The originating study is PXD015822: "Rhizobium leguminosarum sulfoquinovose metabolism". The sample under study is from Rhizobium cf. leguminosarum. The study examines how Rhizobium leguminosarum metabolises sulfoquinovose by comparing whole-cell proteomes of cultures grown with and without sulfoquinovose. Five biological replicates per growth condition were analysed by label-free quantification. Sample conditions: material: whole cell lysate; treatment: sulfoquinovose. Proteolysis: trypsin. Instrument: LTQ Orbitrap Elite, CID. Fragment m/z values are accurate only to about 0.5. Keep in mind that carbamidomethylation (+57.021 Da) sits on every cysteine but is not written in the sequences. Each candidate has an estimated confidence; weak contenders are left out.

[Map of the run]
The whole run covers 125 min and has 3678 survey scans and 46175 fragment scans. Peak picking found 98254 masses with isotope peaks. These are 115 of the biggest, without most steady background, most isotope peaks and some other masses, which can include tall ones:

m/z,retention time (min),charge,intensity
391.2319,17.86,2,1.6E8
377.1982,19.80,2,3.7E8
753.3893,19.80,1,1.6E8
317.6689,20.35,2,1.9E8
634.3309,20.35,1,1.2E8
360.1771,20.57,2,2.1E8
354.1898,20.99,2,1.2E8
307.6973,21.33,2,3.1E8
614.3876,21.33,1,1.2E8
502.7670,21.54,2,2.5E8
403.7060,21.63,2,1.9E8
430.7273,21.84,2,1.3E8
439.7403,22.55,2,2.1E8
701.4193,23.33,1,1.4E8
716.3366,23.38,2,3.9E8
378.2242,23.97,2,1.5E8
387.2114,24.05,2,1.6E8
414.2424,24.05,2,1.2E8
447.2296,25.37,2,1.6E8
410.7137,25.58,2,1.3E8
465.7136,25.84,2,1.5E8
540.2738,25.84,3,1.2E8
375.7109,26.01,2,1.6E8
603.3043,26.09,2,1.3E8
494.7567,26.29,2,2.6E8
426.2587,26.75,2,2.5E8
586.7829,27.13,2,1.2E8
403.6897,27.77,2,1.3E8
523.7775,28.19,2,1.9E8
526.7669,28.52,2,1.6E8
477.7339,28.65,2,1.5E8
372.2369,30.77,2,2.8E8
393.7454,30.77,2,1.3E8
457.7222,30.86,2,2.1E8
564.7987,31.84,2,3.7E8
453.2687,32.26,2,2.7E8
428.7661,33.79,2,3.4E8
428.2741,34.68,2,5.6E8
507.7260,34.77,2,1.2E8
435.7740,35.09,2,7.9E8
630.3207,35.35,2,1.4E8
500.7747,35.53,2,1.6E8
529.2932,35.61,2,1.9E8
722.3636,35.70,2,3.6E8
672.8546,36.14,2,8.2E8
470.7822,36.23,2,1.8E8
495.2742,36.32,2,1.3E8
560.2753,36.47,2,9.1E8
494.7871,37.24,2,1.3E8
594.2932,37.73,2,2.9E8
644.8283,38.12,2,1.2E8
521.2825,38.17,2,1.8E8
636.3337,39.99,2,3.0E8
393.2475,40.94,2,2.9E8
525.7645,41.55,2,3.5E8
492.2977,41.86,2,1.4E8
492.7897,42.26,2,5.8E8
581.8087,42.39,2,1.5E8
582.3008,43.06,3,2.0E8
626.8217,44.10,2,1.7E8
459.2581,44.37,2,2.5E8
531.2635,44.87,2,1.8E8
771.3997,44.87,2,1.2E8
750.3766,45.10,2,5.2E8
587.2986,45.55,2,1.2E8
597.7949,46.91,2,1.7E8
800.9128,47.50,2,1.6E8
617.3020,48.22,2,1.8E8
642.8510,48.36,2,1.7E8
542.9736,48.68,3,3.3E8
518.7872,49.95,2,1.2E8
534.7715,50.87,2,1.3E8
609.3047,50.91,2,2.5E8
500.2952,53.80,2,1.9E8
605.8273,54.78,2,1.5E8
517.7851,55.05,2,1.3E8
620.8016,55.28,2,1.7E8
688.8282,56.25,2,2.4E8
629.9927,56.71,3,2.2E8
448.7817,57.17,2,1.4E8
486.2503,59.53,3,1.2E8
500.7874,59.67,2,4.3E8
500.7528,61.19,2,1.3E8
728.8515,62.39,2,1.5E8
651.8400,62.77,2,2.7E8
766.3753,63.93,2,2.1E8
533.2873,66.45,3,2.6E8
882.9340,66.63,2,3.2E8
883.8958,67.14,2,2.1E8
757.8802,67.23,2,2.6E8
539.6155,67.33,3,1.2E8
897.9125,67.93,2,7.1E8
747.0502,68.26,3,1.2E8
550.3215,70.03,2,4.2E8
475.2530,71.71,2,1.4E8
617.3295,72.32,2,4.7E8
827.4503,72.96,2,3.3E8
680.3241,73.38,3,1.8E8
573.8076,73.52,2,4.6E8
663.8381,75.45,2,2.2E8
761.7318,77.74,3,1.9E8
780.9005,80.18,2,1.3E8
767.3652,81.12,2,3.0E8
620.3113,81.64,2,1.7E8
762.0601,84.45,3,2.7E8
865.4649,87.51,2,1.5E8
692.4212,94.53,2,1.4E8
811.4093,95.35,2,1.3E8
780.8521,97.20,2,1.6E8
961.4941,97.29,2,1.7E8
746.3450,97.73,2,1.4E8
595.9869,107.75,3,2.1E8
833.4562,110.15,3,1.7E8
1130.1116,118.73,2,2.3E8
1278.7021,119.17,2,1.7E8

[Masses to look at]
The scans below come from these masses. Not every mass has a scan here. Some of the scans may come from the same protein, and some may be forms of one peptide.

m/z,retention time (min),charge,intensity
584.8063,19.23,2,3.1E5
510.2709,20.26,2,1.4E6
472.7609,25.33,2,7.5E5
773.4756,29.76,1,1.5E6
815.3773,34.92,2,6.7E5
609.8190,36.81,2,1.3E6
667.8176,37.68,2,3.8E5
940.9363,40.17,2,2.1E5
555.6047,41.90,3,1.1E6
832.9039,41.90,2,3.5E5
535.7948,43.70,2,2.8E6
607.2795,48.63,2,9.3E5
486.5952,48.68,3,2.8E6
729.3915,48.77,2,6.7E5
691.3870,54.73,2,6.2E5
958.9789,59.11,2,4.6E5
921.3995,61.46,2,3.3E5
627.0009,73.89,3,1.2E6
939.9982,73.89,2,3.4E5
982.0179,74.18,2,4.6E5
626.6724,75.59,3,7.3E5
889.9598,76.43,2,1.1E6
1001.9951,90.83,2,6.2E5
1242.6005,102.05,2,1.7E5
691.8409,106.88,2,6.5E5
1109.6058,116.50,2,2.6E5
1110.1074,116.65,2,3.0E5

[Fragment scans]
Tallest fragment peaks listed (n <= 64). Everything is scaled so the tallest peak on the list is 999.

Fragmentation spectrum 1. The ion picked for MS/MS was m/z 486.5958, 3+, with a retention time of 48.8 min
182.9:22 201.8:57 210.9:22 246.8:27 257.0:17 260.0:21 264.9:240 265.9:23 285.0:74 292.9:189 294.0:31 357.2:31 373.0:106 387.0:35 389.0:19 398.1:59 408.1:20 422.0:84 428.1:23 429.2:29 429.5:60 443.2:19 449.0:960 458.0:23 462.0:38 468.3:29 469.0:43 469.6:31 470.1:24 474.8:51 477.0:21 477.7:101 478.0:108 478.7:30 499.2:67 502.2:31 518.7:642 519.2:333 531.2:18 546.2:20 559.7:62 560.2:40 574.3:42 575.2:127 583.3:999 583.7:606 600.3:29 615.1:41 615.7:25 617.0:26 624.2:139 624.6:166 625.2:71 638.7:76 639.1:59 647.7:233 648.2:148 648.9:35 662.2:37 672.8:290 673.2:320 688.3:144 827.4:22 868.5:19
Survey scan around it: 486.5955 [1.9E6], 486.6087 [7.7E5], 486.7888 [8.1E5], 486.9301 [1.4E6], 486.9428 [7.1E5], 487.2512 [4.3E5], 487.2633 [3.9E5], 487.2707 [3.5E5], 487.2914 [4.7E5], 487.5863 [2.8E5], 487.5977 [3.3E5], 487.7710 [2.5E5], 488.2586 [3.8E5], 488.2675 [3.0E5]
Matched peaks: 502.2 [y4], 518.7 [y9^2], 583.3 [y10^2 +E], 647.7 [y11^2 +E], 292.9 [b2 +YE], 422.0 [b3 +E], 264.9 [a2]
First choice: YEEPRPIADIVR, 0.99

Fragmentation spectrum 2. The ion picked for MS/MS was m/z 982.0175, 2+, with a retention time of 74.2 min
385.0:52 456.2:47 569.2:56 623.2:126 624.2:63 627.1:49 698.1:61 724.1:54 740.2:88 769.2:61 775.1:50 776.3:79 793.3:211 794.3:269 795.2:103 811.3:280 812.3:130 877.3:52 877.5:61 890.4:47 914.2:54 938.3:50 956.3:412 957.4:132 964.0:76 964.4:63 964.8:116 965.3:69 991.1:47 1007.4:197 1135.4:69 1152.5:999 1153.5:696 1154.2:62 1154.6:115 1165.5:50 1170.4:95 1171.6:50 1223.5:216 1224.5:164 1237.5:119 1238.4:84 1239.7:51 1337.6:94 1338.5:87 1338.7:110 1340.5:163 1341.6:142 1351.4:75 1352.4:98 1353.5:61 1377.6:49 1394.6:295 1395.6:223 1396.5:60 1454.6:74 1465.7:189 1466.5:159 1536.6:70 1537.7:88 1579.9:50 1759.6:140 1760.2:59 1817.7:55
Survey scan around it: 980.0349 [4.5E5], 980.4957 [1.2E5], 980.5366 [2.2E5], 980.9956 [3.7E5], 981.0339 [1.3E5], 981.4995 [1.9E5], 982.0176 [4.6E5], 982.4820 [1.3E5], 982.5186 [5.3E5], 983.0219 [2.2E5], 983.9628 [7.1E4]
Matched peaks: 623.2 [y6], 956.3 [y9 +YGI], 1152.5 [y11 +PV], 1223.5 [y12 +A], 1337.6 [y13 +N], 1394.6 [y14 +G], 1465.7 [y15 +A], 1536.6 [y16 +A], 569.2 [b6], 740.2 [b8 +GN], 811.3 [b9 +A], 1007.4 [b11 +PV], 1170.4 [b12 +Y], 1340.5 [b14 +GI], 1454.6 [b15 +N], 776.3 [y8-17], 938.3 [y9-18], 1135.4 [y11-17], 1377.6 [y14-17], 794.3 [b9-17], 890.4 [b10-18], 1537.7 [b16-18], 793.3 [y8 or b9-18], 624.2 [y6 iso1], 795.2 [b9-17 iso1], 812.3 [b9 iso1], 957.4 [y9 iso1], 1153.5 [y11 iso1], 1171.6 [b12 iso1], 1224.5 [y12 iso1], 1338.5 [y13 iso1], 1341.6 [b14 iso1], 1395.6 [y14 iso1], 1466.5 [y15 iso1]
First choice: IAEIAAGNAPVYGINTGFGK, 0.99

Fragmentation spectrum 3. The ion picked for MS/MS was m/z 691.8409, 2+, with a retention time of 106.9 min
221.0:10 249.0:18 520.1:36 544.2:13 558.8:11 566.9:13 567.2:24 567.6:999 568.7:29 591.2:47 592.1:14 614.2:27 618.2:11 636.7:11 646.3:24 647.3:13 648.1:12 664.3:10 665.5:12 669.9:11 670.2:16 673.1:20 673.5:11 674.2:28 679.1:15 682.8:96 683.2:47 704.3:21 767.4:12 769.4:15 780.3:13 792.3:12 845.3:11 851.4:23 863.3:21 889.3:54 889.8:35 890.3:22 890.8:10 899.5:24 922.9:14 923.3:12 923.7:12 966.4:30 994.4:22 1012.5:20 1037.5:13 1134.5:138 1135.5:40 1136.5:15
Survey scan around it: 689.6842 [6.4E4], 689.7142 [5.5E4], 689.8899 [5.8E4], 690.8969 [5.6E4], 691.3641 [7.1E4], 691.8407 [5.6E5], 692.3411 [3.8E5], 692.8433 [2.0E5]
Matched peaks: 520.1 [y4], 591.2 [y5 +A], 704.3 [y6 +I], 851.4 [y7 +F], 1134.5 [y10 +PAD], 567.6 [y10^2], 792.3 [b7], 863.3 [b8 +A], 994.4 [b9 +M], 682.8 [precursor-18^2], 592.1 [y5 iso1], 1135.5 [y10 iso1]
First choice: FTPADFIAMVDR, 0.99

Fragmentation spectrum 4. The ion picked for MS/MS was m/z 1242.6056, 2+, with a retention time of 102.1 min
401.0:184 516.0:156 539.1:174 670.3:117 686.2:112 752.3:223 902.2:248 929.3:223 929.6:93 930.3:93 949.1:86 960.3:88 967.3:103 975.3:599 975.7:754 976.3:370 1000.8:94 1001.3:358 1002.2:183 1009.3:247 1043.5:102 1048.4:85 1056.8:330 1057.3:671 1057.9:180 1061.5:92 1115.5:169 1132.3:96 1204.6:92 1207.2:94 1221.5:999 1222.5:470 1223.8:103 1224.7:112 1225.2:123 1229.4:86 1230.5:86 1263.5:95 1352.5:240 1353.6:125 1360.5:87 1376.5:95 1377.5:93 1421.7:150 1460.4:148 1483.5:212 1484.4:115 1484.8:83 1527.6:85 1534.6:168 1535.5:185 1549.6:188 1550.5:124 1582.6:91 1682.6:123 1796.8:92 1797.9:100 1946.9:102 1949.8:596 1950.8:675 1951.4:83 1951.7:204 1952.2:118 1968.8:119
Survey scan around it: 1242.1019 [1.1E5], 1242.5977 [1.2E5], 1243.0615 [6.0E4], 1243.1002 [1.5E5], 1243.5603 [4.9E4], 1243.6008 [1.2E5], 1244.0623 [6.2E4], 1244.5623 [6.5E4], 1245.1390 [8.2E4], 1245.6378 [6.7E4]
Matched peaks: 401.0 [y3 +PER], 516.0 [y4 +D], 686.2 [y6 +AV], 929.3 [y9 +GSV], 1115.5 [y10 +W], 1230.5 [y11 +N(deam)], 1535.5 [y14 +GTF], 1682.6 [y15 +F], 1796.8 [y16 +N], 975.7 [y18^2 +PG], 1057.3 [y19^2 +Y], 949.1 [b9], 1968.8 [b19], 1360.5 [y12-17], 1460.4 [y13-18], 670.3 [b7-18], 1352.5 [b13-17], 1527.6 [a14], 1353.6 [b13-17 iso1], 1797.9 [y16 iso1]
First choice: GTIVYPGNFGTFN(deam)WGSVAVDPER, 0.65; alternatively GTIVYPGNFGTFNWGSVAVDPER with an M+1 precursor, 0.15

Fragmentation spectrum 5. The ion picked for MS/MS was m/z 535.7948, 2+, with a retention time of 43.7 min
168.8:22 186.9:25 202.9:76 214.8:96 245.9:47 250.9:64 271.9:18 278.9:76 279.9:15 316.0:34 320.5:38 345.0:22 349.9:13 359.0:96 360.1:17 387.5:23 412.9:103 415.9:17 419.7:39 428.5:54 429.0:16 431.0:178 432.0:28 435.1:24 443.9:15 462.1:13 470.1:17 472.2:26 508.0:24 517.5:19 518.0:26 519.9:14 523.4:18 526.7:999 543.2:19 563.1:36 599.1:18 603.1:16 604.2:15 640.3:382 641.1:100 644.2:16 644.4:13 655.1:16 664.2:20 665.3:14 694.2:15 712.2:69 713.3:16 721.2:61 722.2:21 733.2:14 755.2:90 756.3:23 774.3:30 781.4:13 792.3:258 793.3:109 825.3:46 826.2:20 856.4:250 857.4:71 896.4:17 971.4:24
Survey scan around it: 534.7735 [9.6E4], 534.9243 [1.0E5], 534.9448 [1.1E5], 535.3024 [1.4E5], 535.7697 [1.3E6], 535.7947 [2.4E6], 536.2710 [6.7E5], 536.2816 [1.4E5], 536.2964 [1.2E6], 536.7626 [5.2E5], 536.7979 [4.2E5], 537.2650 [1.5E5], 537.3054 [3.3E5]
Matched peaks: 245.9 [y2 +AR], 359.0 [y3 +L], 472.2 [y4 +L], 640.3 [y6 +PA], 320.5 [y6^2], 755.2 [y7 +D], 856.4 [y8 +T], 428.5 [y8^2], 971.4 [y9 +D], 214.8 [b2 +VD], 316.0 [b3 +T], 431.0 [b4 +D], 712.2 [b7 +PAL], 825.3 [b8 +L], 896.4 [b9 +A], 412.9 [b4-18], 526.7 [precursor-18^2], 360.1 [y3 iso1], 432.0 [b4 iso1], 641.1 [y6 iso1], 713.3 [b7 iso1], 756.3 [y7 iso1], 826.2 [b8 iso1], 857.4 [y8 iso1]
First choice: VDTDPALLAR, 0.99

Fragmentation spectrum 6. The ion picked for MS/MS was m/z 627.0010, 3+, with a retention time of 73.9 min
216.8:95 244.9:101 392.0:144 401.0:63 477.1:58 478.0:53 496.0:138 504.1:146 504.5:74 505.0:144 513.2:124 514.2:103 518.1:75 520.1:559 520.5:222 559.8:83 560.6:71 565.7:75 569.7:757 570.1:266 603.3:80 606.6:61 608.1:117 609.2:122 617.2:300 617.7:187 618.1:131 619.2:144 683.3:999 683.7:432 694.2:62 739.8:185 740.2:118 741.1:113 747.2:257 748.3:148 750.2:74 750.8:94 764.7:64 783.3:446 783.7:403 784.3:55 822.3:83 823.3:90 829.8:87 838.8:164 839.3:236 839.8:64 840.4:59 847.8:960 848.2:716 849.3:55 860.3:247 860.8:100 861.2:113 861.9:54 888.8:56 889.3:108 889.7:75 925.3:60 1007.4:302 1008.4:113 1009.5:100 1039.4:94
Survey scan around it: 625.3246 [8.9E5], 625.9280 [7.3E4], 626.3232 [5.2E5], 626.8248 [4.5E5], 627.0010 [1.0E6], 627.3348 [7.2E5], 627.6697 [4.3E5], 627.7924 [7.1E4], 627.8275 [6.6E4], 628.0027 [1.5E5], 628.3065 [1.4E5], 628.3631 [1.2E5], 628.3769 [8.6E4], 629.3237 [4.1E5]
Matched peaks: 1039.4 [y9], 520.1 [y9^2], 569.7 [y10^2 +V], 683.7 [y12^2 +NL], 739.8 [y13^2 +L], 783.3 [y14^2 +S], 847.8 [y15^2 +E], 565.7 [y15^3], 401.0 [b4]
First choice: ALESLNLVN(deam)GEIEAHIR, 0.90

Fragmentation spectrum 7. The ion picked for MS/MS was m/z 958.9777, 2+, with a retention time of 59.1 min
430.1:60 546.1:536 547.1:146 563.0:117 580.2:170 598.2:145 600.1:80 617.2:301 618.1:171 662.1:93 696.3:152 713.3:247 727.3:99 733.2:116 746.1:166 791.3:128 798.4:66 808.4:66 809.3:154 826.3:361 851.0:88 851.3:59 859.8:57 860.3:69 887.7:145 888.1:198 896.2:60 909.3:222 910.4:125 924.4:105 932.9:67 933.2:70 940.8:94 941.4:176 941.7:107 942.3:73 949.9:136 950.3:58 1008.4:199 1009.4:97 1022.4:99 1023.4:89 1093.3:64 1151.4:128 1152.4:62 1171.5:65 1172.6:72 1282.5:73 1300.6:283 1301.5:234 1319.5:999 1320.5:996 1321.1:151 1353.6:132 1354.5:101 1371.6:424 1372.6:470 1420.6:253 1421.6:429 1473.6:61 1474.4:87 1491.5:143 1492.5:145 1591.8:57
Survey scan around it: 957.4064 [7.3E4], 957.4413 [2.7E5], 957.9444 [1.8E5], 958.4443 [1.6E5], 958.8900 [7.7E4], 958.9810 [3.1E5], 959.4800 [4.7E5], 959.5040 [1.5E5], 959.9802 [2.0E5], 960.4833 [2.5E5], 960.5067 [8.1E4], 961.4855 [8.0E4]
Matched peaks: 546.1 [y4], 617.2 [y5 +A], 909.3 [y7 +YE], 1022.4 [y8 +I], 1151.4 [y9 +E], 1319.5 [y11 +PA], 1420.6 [y12 +T], 1491.5 [y13 +A], 860.3 [y15^2 +QV], 598.2 [b6], 1008.4 [b10], 1171.5 [b11 +Y], 1300.6 [b12 +E], 1371.6 [b13 +A], 600.1 [y5-17], 1473.6 [y13-18], 851.0 [y15-18^2], 580.2 [b6-18], 1282.5 [b12-18], 1353.6 [b13-18], 746.1 [y6 or y13^2], 949.9 [precursor-18^2], 547.1 [y4 iso1], 910.4 [y7 iso1], 1009.4 [b10 iso1], 1152.4 [y9 iso1], 1301.5 [b12 iso1], 1320.5 [y11 iso1], 1354.5 [b13-18 iso1], 1492.5 [y13 iso1]
First choice: VVQVATPAEIYEAPNCR, 0.99

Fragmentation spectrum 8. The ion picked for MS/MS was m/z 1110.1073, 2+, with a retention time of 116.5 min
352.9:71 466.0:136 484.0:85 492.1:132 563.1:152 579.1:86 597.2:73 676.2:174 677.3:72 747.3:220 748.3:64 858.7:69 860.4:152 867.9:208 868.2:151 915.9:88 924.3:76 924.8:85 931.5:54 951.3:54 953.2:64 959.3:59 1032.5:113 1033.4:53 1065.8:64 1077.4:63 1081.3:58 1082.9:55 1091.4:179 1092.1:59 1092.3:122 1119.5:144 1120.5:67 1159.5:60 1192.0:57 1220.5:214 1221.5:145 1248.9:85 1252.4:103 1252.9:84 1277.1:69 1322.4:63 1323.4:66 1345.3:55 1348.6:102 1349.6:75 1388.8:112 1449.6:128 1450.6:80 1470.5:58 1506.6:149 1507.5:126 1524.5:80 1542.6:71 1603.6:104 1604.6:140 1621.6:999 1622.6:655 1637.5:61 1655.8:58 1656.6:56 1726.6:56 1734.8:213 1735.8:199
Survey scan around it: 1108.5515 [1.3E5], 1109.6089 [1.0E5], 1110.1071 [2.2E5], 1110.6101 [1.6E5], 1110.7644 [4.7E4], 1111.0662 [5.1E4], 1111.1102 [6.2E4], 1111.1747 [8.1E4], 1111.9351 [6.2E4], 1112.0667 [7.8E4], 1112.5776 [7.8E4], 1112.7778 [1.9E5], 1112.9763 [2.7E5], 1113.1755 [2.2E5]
Matched peaks: 492.1 [y4], 563.1 [y5 +A], 676.2 [y6 +L], 747.3 [y7 +A], 860.4 [y8 +L], 931.5 [y9 +A], 1032.5 [y10 +T], 1119.5 [y11 +S], 1220.5 [y12 +T], 1348.6 [y13 +Q], 1449.6 [y14 +T], 1506.6 [y15 +G], 1621.6 [y16 +N(deam)], 1734.8 [y17 +I], 867.9 [y17^2], 924.8 [y18^2 +L], 484.0 [b5], 597.2 [b6 +I], 1542.6 [b16], 1655.8 [b17 +L], 1726.6 [b18 +A], 1603.6 [y16-18], 1604.6 [y16-17], 858.7 [y17-18^2], 352.9 [b4-18], 466.0 [b5-18], 579.1 [b6-18], 1081.3 [b11-18], 1524.5 [b16-18], 677.3 [y6 iso1], 748.3 [y7 iso1], 1033.4 [y10 iso1], 1120.5 [y11 iso1], 1221.5 [y12 iso1], 1349.6 [y13 iso1], 1450.6 [y14 iso1], 1507.5 [y15 iso1], 1622.6 [y16 iso1], 1656.6 [b17 iso1], 1735.8 [y17 iso1]
First choice: EGLALIN(deam)GTQTSTALALAGLFR with an M+1 precursor, 0.85

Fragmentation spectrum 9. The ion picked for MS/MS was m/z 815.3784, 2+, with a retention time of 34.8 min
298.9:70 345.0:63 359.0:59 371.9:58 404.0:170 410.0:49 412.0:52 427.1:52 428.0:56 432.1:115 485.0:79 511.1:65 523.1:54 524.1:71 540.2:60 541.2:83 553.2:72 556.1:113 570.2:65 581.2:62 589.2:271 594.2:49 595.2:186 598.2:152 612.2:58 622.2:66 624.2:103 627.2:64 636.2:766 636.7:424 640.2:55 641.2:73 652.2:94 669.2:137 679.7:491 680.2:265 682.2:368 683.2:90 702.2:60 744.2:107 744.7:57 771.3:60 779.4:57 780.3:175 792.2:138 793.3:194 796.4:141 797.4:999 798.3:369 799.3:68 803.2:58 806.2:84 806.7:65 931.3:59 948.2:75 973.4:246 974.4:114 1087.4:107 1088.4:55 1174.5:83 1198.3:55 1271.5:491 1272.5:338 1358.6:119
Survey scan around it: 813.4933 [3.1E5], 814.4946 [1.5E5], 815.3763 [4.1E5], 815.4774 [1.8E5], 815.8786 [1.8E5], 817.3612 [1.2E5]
Matched peaks: 345.0 [y3 +GIR], 432.1 [y4 +S], 595.2 [y5 +Y], 682.2 [y6 +S], 973.4 [y8 +YQ], 1087.4 [y9 +N], 1174.5 [y10 +S], 1271.5 [y11 +P], 636.2 [y11^2], 1358.6 [y12 +S], 679.7 [y12^2], 744.2 [y13^2 +E], 359.0 [b4], 948.2 [b9], 1198.3 [b11 +SY], 793.3 [y7-17], 627.2 [y11-18^2], 640.2 [b7-17], 803.2 [b8-17], 931.3 [b9-17], 428.0 [a5], 792.2 [y7-18 or a8], 806.2 [precursor-18^2], 683.2 [y6 iso1], 974.4 [y8 iso1], 1088.4 [y9 iso1], 1272.5 [y11 iso1]
First choice: AAESPSNYQSYSGIR, 0.99

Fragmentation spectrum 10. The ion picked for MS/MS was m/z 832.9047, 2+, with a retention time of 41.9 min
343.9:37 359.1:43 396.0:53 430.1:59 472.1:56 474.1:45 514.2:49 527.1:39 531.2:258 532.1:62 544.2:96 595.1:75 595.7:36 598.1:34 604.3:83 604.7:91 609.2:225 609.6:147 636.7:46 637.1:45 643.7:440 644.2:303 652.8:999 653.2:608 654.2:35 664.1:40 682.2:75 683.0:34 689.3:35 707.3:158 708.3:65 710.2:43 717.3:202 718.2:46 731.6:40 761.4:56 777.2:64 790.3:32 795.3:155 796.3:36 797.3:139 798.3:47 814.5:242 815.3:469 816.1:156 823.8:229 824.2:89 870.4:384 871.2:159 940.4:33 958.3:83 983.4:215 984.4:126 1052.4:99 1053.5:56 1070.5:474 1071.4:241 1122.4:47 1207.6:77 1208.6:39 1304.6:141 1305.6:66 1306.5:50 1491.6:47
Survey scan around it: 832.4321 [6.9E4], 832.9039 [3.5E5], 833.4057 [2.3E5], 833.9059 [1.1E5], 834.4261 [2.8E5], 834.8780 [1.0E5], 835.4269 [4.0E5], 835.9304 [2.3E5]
Matched peaks: 359.1 [y3 +ALR], 544.2 [y5 +NA], 707.3 [y6 +Y], 870.4 [y7 +Y], 983.4 [y8 +L], 1070.5 [y9 +S], 1207.6 [y10 +H], 604.7 [y10^2], 1304.6 [y11 +P], 652.8 [y11^2], 710.2 [y12^2 +D], 595.1 [b6], 682.2 [b7 +S], 795.3 [b8 +L], 958.3 [b9 +Y], 1306.5 [b12 +YNA], 1052.4 [y9-18], 643.7 [y11-18^2], 664.1 [b7-18], 777.2 [b8-18], 940.4 [b9-18], 823.8 [precursor-18^2], 683.0 [b7 iso1], 708.3 [y6 iso1], 796.3 [b8 iso1], 871.2 [y7 iso1], 984.4 [y8 iso1], 1071.4 [y9 iso1], 1208.6 [y10 iso1], 1305.6 [y11 iso1]
First choice: GSTDPHSLYYNAALR, 0.99

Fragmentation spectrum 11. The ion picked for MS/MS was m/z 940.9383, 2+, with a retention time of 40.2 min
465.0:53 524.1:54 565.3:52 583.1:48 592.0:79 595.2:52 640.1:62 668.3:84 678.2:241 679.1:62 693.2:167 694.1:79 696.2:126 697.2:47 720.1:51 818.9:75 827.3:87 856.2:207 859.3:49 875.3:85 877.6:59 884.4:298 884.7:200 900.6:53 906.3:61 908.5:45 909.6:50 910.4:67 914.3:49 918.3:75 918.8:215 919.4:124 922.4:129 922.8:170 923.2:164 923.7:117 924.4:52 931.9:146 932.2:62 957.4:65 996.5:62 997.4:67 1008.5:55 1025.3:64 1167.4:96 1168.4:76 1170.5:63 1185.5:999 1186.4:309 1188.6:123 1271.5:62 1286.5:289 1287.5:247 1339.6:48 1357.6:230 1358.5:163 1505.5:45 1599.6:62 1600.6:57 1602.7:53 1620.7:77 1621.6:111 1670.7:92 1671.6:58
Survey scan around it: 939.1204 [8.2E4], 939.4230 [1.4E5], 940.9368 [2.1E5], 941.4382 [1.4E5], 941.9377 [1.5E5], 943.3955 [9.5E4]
Matched peaks: 693.2 [y6], 856.2 [y7 +Y], 957.4 [y8 +T], 1185.5 [y10 +PM], 1286.5 [y11 +T], 1357.6 [y12 +A], 1599.6 [y15 +GGQ], 1670.7 [y16 +A], 884.4 [y17^2 +P], 524.1 [b6], 595.2 [b7 +A], 696.2 [b8 +T], 924.4 [b10 +PM], 1025.3 [b11 +T], 1188.6 [b12 +Y], 1505.5 [b15 +TTD], 1620.7 [b16 +D], 1167.4 [y10-18], 1339.6 [y12-18], 875.3 [y17-18^2], 678.2 [b8-18], 906.3 [b10-18], 1008.5 [b11-17], 1170.5 [b12-18], 1271.5 [b13-18], 1602.7 [b16-18], 668.3 [a8], 997.4 [a11], 931.9 [precursor-18^2], 679.1 [b8-18 iso1], 694.1 [y6 iso1], 697.2 [b8 iso1], 1186.4 [y10 iso1], 1287.5 [y11 iso1], 1358.5 [y12 iso1], 1600.6 [y15 iso1], 1671.6 [y16 iso1]
First choice: LPAGGQATPMTYTTDDNK, 0.99

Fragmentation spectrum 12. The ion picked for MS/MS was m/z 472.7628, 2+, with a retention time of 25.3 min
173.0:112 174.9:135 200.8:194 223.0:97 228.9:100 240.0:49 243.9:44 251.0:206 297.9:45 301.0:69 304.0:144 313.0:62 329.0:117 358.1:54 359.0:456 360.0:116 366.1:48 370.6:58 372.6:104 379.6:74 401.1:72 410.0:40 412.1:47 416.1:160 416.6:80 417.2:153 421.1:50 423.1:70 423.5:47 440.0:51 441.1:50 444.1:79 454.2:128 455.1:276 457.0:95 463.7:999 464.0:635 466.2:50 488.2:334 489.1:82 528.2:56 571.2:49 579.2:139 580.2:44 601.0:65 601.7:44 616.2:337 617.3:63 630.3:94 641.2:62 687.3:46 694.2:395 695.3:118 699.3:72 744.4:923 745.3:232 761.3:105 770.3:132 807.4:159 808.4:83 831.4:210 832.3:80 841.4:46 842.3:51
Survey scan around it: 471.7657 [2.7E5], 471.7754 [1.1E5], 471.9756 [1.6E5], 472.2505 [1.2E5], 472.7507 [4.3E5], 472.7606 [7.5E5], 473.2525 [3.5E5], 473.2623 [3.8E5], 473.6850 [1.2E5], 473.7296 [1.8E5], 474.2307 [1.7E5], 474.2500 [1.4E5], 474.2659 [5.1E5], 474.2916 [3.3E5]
Matched peaks: 174.9 [y1 +R], 304.0 [y2 +E], 417.2 [y3 +L], 488.2 [y4 +A], 616.2 [y5 +Q], 687.3 [y6 +A], 744.4 [y7 +G], 372.6 [y7^2], 831.4 [y8 +S], 416.1 [y8^2], 329.0 [b4], 457.0 [b5 +Q], 528.2 [b6 +A], 641.2 [b7 +L], 770.3 [b8 +E], 240.0 [b3-18], 440.0 [b5-17], 173.0 [a2], 463.7 [precursor-18^2], 489.1 [y4 iso1], 617.3 [y5 iso1], 745.3 [y7 iso1], 832.3 [y8 iso1]
First choice: LSGAQALER, 0.99

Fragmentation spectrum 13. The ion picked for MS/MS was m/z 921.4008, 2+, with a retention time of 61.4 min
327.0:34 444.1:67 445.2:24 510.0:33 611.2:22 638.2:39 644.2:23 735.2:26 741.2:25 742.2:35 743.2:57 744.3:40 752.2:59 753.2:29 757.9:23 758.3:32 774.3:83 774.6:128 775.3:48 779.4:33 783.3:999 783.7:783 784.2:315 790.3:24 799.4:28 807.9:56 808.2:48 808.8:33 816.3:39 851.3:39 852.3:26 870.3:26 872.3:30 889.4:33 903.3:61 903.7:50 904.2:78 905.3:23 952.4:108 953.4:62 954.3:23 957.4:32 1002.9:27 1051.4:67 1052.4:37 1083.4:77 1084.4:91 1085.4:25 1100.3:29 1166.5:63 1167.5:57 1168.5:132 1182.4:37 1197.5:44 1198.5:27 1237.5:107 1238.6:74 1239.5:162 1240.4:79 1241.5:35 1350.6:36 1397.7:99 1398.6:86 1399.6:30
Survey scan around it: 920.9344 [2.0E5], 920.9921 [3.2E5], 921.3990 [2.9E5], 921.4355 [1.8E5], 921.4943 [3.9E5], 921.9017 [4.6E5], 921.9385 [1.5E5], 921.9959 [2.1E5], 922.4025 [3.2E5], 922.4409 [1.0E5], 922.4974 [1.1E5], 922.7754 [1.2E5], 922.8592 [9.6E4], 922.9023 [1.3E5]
Matched peaks: 742.2 [y6], 870.3 [y7 +Q], 957.4 [y8 +S], 1182.4 [y10 +PQ], 1239.5 [y11 +G], 783.3 [y14^2 +PND], 1100.3 [b10], 774.6 [y14-18^2], 1083.4 [b10-17], 1240.4 [y11 iso1]
First choice: FEPNDGPQSQMTGFMR, 0.99

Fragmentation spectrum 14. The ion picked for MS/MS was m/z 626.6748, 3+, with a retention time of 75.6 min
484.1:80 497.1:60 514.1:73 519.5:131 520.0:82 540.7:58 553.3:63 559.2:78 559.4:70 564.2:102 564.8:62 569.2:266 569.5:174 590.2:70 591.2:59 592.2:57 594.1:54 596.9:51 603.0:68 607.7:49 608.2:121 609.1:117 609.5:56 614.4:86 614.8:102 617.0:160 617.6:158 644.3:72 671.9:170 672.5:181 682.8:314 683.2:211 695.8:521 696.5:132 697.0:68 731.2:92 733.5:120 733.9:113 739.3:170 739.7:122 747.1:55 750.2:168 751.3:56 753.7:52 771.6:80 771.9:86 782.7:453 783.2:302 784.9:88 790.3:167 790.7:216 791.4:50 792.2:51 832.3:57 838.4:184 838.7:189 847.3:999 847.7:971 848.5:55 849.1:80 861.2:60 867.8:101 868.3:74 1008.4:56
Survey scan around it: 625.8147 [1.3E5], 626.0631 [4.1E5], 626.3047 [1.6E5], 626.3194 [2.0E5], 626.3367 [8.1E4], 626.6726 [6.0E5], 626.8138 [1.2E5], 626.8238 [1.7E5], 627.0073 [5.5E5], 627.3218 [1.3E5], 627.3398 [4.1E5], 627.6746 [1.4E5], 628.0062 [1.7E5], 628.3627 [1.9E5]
Relative to scan 6, this peptide measures about 0.98 Da lighter. The peaks in common include scan 6's y9^2, y13^2 and y15^2.
Matched peaks: 520.0 [y9^2], 569.2 [y10^2 +V], 739.3 [y13^2 +LNL], 782.7 [y14^2 +S], 847.3 [y15^2 +E], 682.8 [y12^2 or b13-18^2]
First choice: ALESLNLVNGEIEAHIR, 0.50

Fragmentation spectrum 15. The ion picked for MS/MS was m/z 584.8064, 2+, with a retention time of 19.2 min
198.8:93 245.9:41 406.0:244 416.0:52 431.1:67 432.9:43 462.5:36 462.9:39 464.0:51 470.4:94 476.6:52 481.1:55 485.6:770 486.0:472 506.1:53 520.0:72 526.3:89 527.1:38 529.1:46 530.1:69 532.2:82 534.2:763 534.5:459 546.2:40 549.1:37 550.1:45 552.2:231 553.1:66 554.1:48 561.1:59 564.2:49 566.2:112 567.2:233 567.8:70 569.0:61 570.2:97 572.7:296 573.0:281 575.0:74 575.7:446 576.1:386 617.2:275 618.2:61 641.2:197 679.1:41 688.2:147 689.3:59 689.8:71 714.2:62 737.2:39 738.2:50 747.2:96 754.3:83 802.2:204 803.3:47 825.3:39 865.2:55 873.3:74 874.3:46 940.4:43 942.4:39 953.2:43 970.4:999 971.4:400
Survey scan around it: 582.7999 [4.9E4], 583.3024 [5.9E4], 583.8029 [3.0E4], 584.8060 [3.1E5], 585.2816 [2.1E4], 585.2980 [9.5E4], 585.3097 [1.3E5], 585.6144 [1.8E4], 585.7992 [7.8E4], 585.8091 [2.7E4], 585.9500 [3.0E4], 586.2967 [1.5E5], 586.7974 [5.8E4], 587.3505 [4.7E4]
Matched peaks: 245.9 [y2 +AR], 431.1 [y4 +NA], 530.1 [y5 +V], 617.2 [y6 +S], 688.2 [y7 +A], 802.2 [y8 +N], 873.3 [y9 +A], 970.4 [y10 +P], 485.6 [y10^2], 534.5 [y11^2 +P], 481.1 [b5], 552.2 [b6 +A], 738.2 [b8 +SV], 464.0 [b5-17], 575.7 [precursor-18^2], 553.1 [b6 iso1], 618.2 [y6 iso1], 689.3 [y7 iso1], 803.3 [y8 iso1], 874.3 [y9 iso1], 971.4 [y10 iso1]
First choice: TPPANASVNAAR, 0.99

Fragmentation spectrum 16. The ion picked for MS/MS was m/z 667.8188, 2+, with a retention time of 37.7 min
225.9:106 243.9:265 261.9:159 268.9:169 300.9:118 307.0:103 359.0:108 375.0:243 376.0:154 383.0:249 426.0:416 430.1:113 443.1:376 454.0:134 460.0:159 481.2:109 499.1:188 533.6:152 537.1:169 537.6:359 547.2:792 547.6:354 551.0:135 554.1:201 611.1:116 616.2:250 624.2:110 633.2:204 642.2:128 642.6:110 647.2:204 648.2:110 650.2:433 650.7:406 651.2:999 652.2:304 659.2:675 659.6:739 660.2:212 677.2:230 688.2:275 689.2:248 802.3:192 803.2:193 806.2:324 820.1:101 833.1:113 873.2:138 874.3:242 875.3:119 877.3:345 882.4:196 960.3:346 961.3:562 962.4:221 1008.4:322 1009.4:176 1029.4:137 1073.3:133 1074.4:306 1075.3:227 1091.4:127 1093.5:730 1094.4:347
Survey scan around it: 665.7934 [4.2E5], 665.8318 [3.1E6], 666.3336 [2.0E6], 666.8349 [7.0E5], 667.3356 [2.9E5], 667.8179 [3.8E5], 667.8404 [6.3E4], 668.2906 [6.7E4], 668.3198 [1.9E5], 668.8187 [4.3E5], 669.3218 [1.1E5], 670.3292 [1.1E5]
Matched peaks: 307.0 [y2 +CK], 454.0 [y3 +F], 688.2 [y5 +PH], 802.3 [y6 +N], 873.2 [y7 +A], 960.3 [y8 +S], 1073.3 [y9 +L], 537.6 [y9^2], 261.9 [b2 +NF], 375.0 [b3 +L], 647.2 [b6 +SAN], 243.9 [b2-18], 648.2 [b6 iso1]
First choice: NFLSANPHFCK, 0.85

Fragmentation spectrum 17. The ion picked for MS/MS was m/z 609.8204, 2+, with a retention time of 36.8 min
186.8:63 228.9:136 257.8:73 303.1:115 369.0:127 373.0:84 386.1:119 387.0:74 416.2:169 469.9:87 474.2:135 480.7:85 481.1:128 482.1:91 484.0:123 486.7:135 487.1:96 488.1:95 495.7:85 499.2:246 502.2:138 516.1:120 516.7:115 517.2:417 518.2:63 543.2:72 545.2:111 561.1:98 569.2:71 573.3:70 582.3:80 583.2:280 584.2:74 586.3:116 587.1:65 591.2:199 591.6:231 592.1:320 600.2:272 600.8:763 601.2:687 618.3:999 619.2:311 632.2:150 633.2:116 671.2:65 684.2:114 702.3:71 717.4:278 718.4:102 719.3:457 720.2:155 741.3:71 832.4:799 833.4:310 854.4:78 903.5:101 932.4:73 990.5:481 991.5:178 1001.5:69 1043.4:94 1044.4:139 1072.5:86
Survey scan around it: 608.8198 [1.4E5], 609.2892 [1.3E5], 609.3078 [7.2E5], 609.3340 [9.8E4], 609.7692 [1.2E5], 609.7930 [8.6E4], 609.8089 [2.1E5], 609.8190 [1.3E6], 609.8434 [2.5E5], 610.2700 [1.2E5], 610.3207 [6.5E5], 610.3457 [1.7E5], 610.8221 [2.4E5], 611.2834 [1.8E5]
Matched peaks: 303.1 [y2 +QR], 416.2 [y3 +L], 517.2 [y4 +T], 618.3 [y5 +T], 717.4 [y6 +V], 832.4 [y7 +D], 903.5 [y8 +A], 990.5 [y9 +S], 495.7 [y9^2], 228.9 [b2 +ID], 502.2 [b5 +SAD], 702.3 [b7 +VT], 1044.4 [b10 +TLQ], 484.0 [b5-18], 583.2 [b6-18], 684.2 [b7-18], 474.2 [a5], 573.3 [a6], 600.8 [precursor-18^2], 518.2 [y4 iso1], 619.2 [y5 iso1], 718.4 [y6 iso1], 833.4 [y7 iso1], 991.5 [y9 iso1]
First choice: IDSADVTTLQR, 0.99

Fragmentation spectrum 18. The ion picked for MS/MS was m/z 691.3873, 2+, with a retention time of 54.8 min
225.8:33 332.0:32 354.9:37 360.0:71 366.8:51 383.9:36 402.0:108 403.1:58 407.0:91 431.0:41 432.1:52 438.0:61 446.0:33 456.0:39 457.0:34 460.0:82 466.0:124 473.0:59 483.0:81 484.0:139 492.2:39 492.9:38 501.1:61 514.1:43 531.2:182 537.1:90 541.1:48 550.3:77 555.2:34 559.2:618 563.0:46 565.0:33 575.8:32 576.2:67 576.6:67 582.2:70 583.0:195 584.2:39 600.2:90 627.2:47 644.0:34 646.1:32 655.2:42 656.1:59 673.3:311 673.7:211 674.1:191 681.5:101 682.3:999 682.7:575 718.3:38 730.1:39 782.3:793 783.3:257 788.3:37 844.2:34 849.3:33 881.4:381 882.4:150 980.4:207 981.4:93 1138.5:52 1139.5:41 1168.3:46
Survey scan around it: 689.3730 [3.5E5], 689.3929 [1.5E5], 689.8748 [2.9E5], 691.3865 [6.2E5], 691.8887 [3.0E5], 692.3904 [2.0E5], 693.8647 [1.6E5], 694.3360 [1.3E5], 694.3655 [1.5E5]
Matched peaks: 782.3 [y8], 881.4 [y9 +V], 1138.5 [y12 +GTV], 627.2 [y13^2 +D], 402.0 [b4], 501.1 [b5 +V], 600.2 [b6 +V], 383.9 [b4-18], 483.0 [b5-18], 484.0 [b5-17], 582.2 [b6-18], 583.0 [b6-17], 980.4 [y10 or b10], 682.3 [precursor-18^2], 584.2 [b6-17 iso1], 783.3 [y8 iso1], 882.4 [y9 iso1], 1139.5 [y12 iso1]
First choice: QDGTVVPALVGPTK, 0.99

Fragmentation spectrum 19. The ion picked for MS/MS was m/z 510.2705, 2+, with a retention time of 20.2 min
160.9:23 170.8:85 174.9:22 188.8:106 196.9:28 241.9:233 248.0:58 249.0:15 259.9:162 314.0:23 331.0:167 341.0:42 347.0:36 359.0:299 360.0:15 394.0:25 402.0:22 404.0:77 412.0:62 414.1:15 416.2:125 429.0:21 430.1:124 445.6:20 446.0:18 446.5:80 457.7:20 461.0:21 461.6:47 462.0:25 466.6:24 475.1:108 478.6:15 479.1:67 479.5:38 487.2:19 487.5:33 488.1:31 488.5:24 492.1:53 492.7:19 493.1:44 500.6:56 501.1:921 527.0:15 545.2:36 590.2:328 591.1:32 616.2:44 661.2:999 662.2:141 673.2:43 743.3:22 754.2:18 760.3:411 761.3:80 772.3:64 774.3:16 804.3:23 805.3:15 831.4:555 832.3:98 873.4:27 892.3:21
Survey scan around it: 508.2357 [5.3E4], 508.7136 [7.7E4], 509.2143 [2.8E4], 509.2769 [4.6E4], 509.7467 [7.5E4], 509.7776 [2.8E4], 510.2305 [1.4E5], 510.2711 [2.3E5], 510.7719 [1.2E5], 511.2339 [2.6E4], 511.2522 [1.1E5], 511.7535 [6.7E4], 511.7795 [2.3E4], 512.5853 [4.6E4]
Matched peaks: 248.0 [y2 +TK], 347.0 [y3 +V], 404.0 [y4 +G], 475.1 [y5 +A], 590.2 [y6 +D], 661.2 [y7 +A], 760.3 [y8 +V], 831.4 [y9 +A], 416.2 [y9^2], 466.6 [y10^2 +T], 188.8 [b2 +ST], 259.9 [b3 +A], 359.0 [b4 +V], 430.1 [b5 +A], 545.2 [b6 +D], 616.2 [b7 +A], 673.2 [b8 +G], 772.3 [b9 +V], 873.4 [b10 +T], 170.8 [b2-18], 241.9 [b3-18], 341.0 [b4-18], 412.0 [b5-18], 754.2 [b9-18], 160.9 [a2], 331.0 [a4 or y7^2], 501.1 [precursor-18^2], 360.0 [b4 iso1], 591.1 [y6 iso1], 662.2 [y7 iso1], 761.3 [y8 iso1], 832.3 [y9 iso1]
First choice: STAVADAGVTK, 0.99

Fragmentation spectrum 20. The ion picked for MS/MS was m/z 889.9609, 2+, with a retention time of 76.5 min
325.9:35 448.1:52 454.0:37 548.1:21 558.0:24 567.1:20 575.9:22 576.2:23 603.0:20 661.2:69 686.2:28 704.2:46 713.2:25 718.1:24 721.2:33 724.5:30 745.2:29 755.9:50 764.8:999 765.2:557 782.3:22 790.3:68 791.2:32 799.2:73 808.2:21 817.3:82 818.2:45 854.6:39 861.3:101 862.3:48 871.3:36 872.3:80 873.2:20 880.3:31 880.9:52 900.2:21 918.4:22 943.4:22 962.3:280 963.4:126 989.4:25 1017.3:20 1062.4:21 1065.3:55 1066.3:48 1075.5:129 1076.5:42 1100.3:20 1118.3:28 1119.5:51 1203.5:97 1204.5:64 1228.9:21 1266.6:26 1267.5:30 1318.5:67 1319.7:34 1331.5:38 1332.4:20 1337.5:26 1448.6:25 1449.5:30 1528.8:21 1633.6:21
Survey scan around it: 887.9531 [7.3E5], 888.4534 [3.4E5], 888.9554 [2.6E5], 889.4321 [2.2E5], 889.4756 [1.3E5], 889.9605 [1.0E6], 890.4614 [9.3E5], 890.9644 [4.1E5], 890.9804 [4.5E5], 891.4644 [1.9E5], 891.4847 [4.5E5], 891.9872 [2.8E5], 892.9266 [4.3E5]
Matched peaks: 448.1 [y4], 661.2 [y6 +NV], 790.3 [y7 +E], 861.3 [y8 +A], 962.3 [y9 +T], 1075.5 [y10 +I], 1203.5 [y11 +Q], 1318.5 [y12 +D], 1528.8 [y14 +PL], 764.8 [y14^2], 576.2 [b5], 704.2 [b6 +Q], 817.3 [b7 +I], 918.4 [b8 +T], 989.4 [b9 +A], 1118.3 [b10 +E], 1331.5 [b12 +NV], 558.0 [b5-18], 686.2 [b6-18], 799.2 [b7-18], 1100.3 [b10-18], 548.1 [a5], 880.9 [precursor-18^2], 791.2 [y7 iso1], 818.2 [b7 iso1], 862.3 [y8 iso1], 963.4 [y9 iso1], 1076.5 [y10 iso1], 1204.5 [y11 iso1], 1319.7 [y12 iso1], 1332.4 [b12 iso1]
First choice: YSPLDQITAENVSTLK, 0.99

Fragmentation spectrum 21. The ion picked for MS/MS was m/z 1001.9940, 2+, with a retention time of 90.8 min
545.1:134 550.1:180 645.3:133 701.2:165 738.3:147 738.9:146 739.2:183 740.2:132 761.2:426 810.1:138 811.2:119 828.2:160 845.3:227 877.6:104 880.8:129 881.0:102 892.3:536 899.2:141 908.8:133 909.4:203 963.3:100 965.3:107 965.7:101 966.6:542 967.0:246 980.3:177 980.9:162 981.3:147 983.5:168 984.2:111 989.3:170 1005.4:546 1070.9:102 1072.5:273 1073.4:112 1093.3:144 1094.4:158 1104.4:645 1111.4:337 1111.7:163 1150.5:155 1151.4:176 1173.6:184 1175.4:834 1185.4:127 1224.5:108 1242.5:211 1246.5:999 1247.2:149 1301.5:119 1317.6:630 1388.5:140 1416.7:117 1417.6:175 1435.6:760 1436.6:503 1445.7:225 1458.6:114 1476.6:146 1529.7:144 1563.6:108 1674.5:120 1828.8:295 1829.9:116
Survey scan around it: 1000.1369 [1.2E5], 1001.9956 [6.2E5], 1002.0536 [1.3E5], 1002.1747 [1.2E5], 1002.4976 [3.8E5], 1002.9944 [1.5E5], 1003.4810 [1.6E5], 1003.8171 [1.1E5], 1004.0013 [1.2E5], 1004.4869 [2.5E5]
Matched peaks: nothing assigned
First choice: no reliable match

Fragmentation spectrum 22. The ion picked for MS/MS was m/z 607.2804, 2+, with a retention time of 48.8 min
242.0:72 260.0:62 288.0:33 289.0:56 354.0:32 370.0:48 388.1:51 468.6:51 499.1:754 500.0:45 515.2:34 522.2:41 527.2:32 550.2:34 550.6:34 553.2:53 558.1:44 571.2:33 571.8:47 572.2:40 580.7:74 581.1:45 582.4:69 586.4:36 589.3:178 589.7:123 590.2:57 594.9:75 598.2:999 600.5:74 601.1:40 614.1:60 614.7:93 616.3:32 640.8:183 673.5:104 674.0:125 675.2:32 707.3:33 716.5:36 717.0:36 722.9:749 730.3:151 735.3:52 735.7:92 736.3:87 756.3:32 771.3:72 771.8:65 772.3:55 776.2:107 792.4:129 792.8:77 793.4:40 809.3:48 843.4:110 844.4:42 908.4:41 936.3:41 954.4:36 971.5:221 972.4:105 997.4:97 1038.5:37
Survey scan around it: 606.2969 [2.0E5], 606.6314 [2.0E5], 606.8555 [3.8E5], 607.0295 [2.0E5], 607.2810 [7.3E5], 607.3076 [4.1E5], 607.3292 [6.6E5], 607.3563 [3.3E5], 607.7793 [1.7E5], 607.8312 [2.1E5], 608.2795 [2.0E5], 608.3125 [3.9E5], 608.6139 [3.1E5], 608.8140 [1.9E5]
Matched peaks: nothing assigned
First choice: no reliable match

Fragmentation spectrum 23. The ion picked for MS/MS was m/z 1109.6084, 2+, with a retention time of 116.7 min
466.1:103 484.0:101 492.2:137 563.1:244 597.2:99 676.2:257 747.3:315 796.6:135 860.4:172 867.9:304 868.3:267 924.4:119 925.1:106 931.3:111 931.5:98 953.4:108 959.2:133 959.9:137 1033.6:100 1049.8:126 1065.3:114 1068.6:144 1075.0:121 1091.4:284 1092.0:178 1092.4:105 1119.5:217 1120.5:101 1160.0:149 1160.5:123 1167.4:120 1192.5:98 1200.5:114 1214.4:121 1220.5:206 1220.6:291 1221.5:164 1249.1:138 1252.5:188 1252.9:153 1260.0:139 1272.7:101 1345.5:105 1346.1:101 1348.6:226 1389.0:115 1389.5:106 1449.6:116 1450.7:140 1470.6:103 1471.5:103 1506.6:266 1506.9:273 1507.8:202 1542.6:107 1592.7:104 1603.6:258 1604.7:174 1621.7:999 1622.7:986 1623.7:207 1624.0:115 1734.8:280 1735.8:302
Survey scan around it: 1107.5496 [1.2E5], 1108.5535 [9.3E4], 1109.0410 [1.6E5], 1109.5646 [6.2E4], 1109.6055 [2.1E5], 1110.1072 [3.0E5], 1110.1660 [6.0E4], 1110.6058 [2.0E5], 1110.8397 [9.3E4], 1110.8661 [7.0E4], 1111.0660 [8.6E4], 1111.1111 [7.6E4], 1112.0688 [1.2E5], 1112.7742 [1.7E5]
Matched peaks: 492.2 [y4], 563.1 [y5 +A], 676.2 [y6 +L], 747.3 [y7 +A], 860.4 [y8 +L], 931.5 [y9 +A], 1119.5 [y11 +ST], 1220.6 [y12 +T], 1348.6 [y13 +Q], 1449.6 [y14 +T], 1506.6 [y15 +G], 1621.7 [y16 +N(deam)], 1734.8 [y17 +I], 867.9 [y17^2], 924.4 [y18^2 +L], 484.0 [b5], 597.2 [b6 +I], 1542.6 [b16], 466.1 [b5-18], 1120.5 [y11 iso1], 1221.5 [y12 iso1], 1622.7 [y16 iso1], 1735.8 [y17 iso1]
First choice: EGLALIN(deam)GTQTSTALALAGLFR, 0.90

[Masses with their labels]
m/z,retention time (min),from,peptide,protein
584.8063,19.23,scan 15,TPPANASVNAAR,potA
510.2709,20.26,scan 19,STAVADAGVTK,Plasmid partitioning protein RepA (A0A4Q1TBN2)
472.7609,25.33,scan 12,LSGAQALER,hutH
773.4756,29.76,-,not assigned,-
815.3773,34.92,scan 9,AAESPSNYQSYSGIR,Integral membrane protein (A0A179B9K1)
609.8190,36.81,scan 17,IDSADVTTLQR,hutH
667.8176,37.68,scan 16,NFLSANPHFCK,NAD(P)/FAD-dependent oxidoreductase (A0A154IHL5)
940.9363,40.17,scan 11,LPAGGQATPMTYTTDDNK,Glucose dehydrogenase (A0A154IQN6)
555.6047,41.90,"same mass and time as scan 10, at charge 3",GSTDPHSLYYNAALR,Integral membrane protein (A0A179B9K1)
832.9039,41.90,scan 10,GSTDPHSLYYNAALR,Integral membrane protein (A0A179B9K1)
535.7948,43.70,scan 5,VDTDPALLAR,Integral membrane protein (A0A179B9K1)
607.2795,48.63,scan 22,not assigned,-
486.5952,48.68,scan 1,YEEPRPIADIVR,Plasmid partitioning protein RepA (A0A4Q1TBN2)
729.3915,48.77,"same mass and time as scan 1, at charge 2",YEEPRPIADIVR,Plasmid partitioning protein RepA (A0A4Q1TBN2)
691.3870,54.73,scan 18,QDGTVVPALVGPTK,Glucose dehydrogenase (A0A154IQN6)
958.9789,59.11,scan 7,VVQVATPAEIYEAPNCR,potA
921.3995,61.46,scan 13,FEPNDGPQSQMTGFMR,Plasmid partitioning protein RepA (A0A4Q1TBN2)
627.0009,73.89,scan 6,ALESLNLVN(deam)GEIEAHIR,Plasmid partitioning protein RepA (A0A4Q1TBN2)
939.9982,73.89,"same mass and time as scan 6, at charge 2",ALESLNLVN(deam)GEIEAHIR,Plasmid partitioning protein RepA (A0A4Q1TBN2)
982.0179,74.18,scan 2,IAEIAAGNAPVYGINTGFGK,hutH
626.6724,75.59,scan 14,ALESLNLVNGEIEAHIR (uncertain),"Plasmid partitioning protein RepA (A0A4Q1TBN2), if the peptide is right"
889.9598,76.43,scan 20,YSPLDQITAENVSTLK,Glucose dehydrogenase (A0A154IQN6)
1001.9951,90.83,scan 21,not assigned,-
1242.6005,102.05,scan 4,GTIVYPGNFGTFN(deam)WGSVAVDPER (uncertain),"Glucose dehydrogenase (A0A154IQN6), if the peptide is right"
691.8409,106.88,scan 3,FTPADFIAMVDR,NAD(P)/FAD-dependent oxidoreductase (A0A154IHL5)
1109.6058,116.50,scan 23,EGLALIN(deam)GTQTSTALALAGLFR,hutH
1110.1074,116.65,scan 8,EGLALIN(deam)GTQTSTALALAGLFR with an M+1 precursor,hutH

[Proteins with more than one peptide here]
- Scans 1, 6, 13 and 19: 4 peptides of Plasmid partitioning protein RepA (B5P46_33610, A0A4Q1TBN2, Rhizobium leguminosarum). These scans cover residues 182-193, 316-331, 346-356 and 375-391 of its 397 residues. Scan 14 may belong here too.
- Scans 2, 8, 12, 17 and 23: 4 peptides of Histidine ammonia-lyase (hutH, A0A7Y2QZS0, Rhizobium laguerreae). These scans cover residues 42-61, 67-77, 169-177 and 189-210 of its 511 residues.
- Scans 3 and 16: 2 peptides of NAD(P)/FAD-dependent oxidoreductase (A4A59_20270, A0A154IHL5, Rhizobium leguminosarum). These scans cover residues 75-85 and 91-102 of its 406 residues.
- Scans 5, 9 and 10: 3 peptides of Integral membrane protein (A4U53_35345, A0A179B9K1, Rhizobium leguminosarum). These scans cover residues 18-42 and 60-74 of its 103 residues.
- Scans 7 and 15: 2 peptides of Spermidine/putrescine import ATP-binding protein PotA (potA, A0A179BHJ5, Rhizobium leguminosarum). These scans cover residues 231-247 and 309-320 of its 380 residues.
- Scans 11, 18 and 20: 3 peptides of Glucose dehydrogenase (A4A59_36300, A0A154IQN6, Rhizobium leguminosarum). These scans cover residues 178-193, 475-488 and 735-752 of its 779 residues. Scan 4 may belong here too.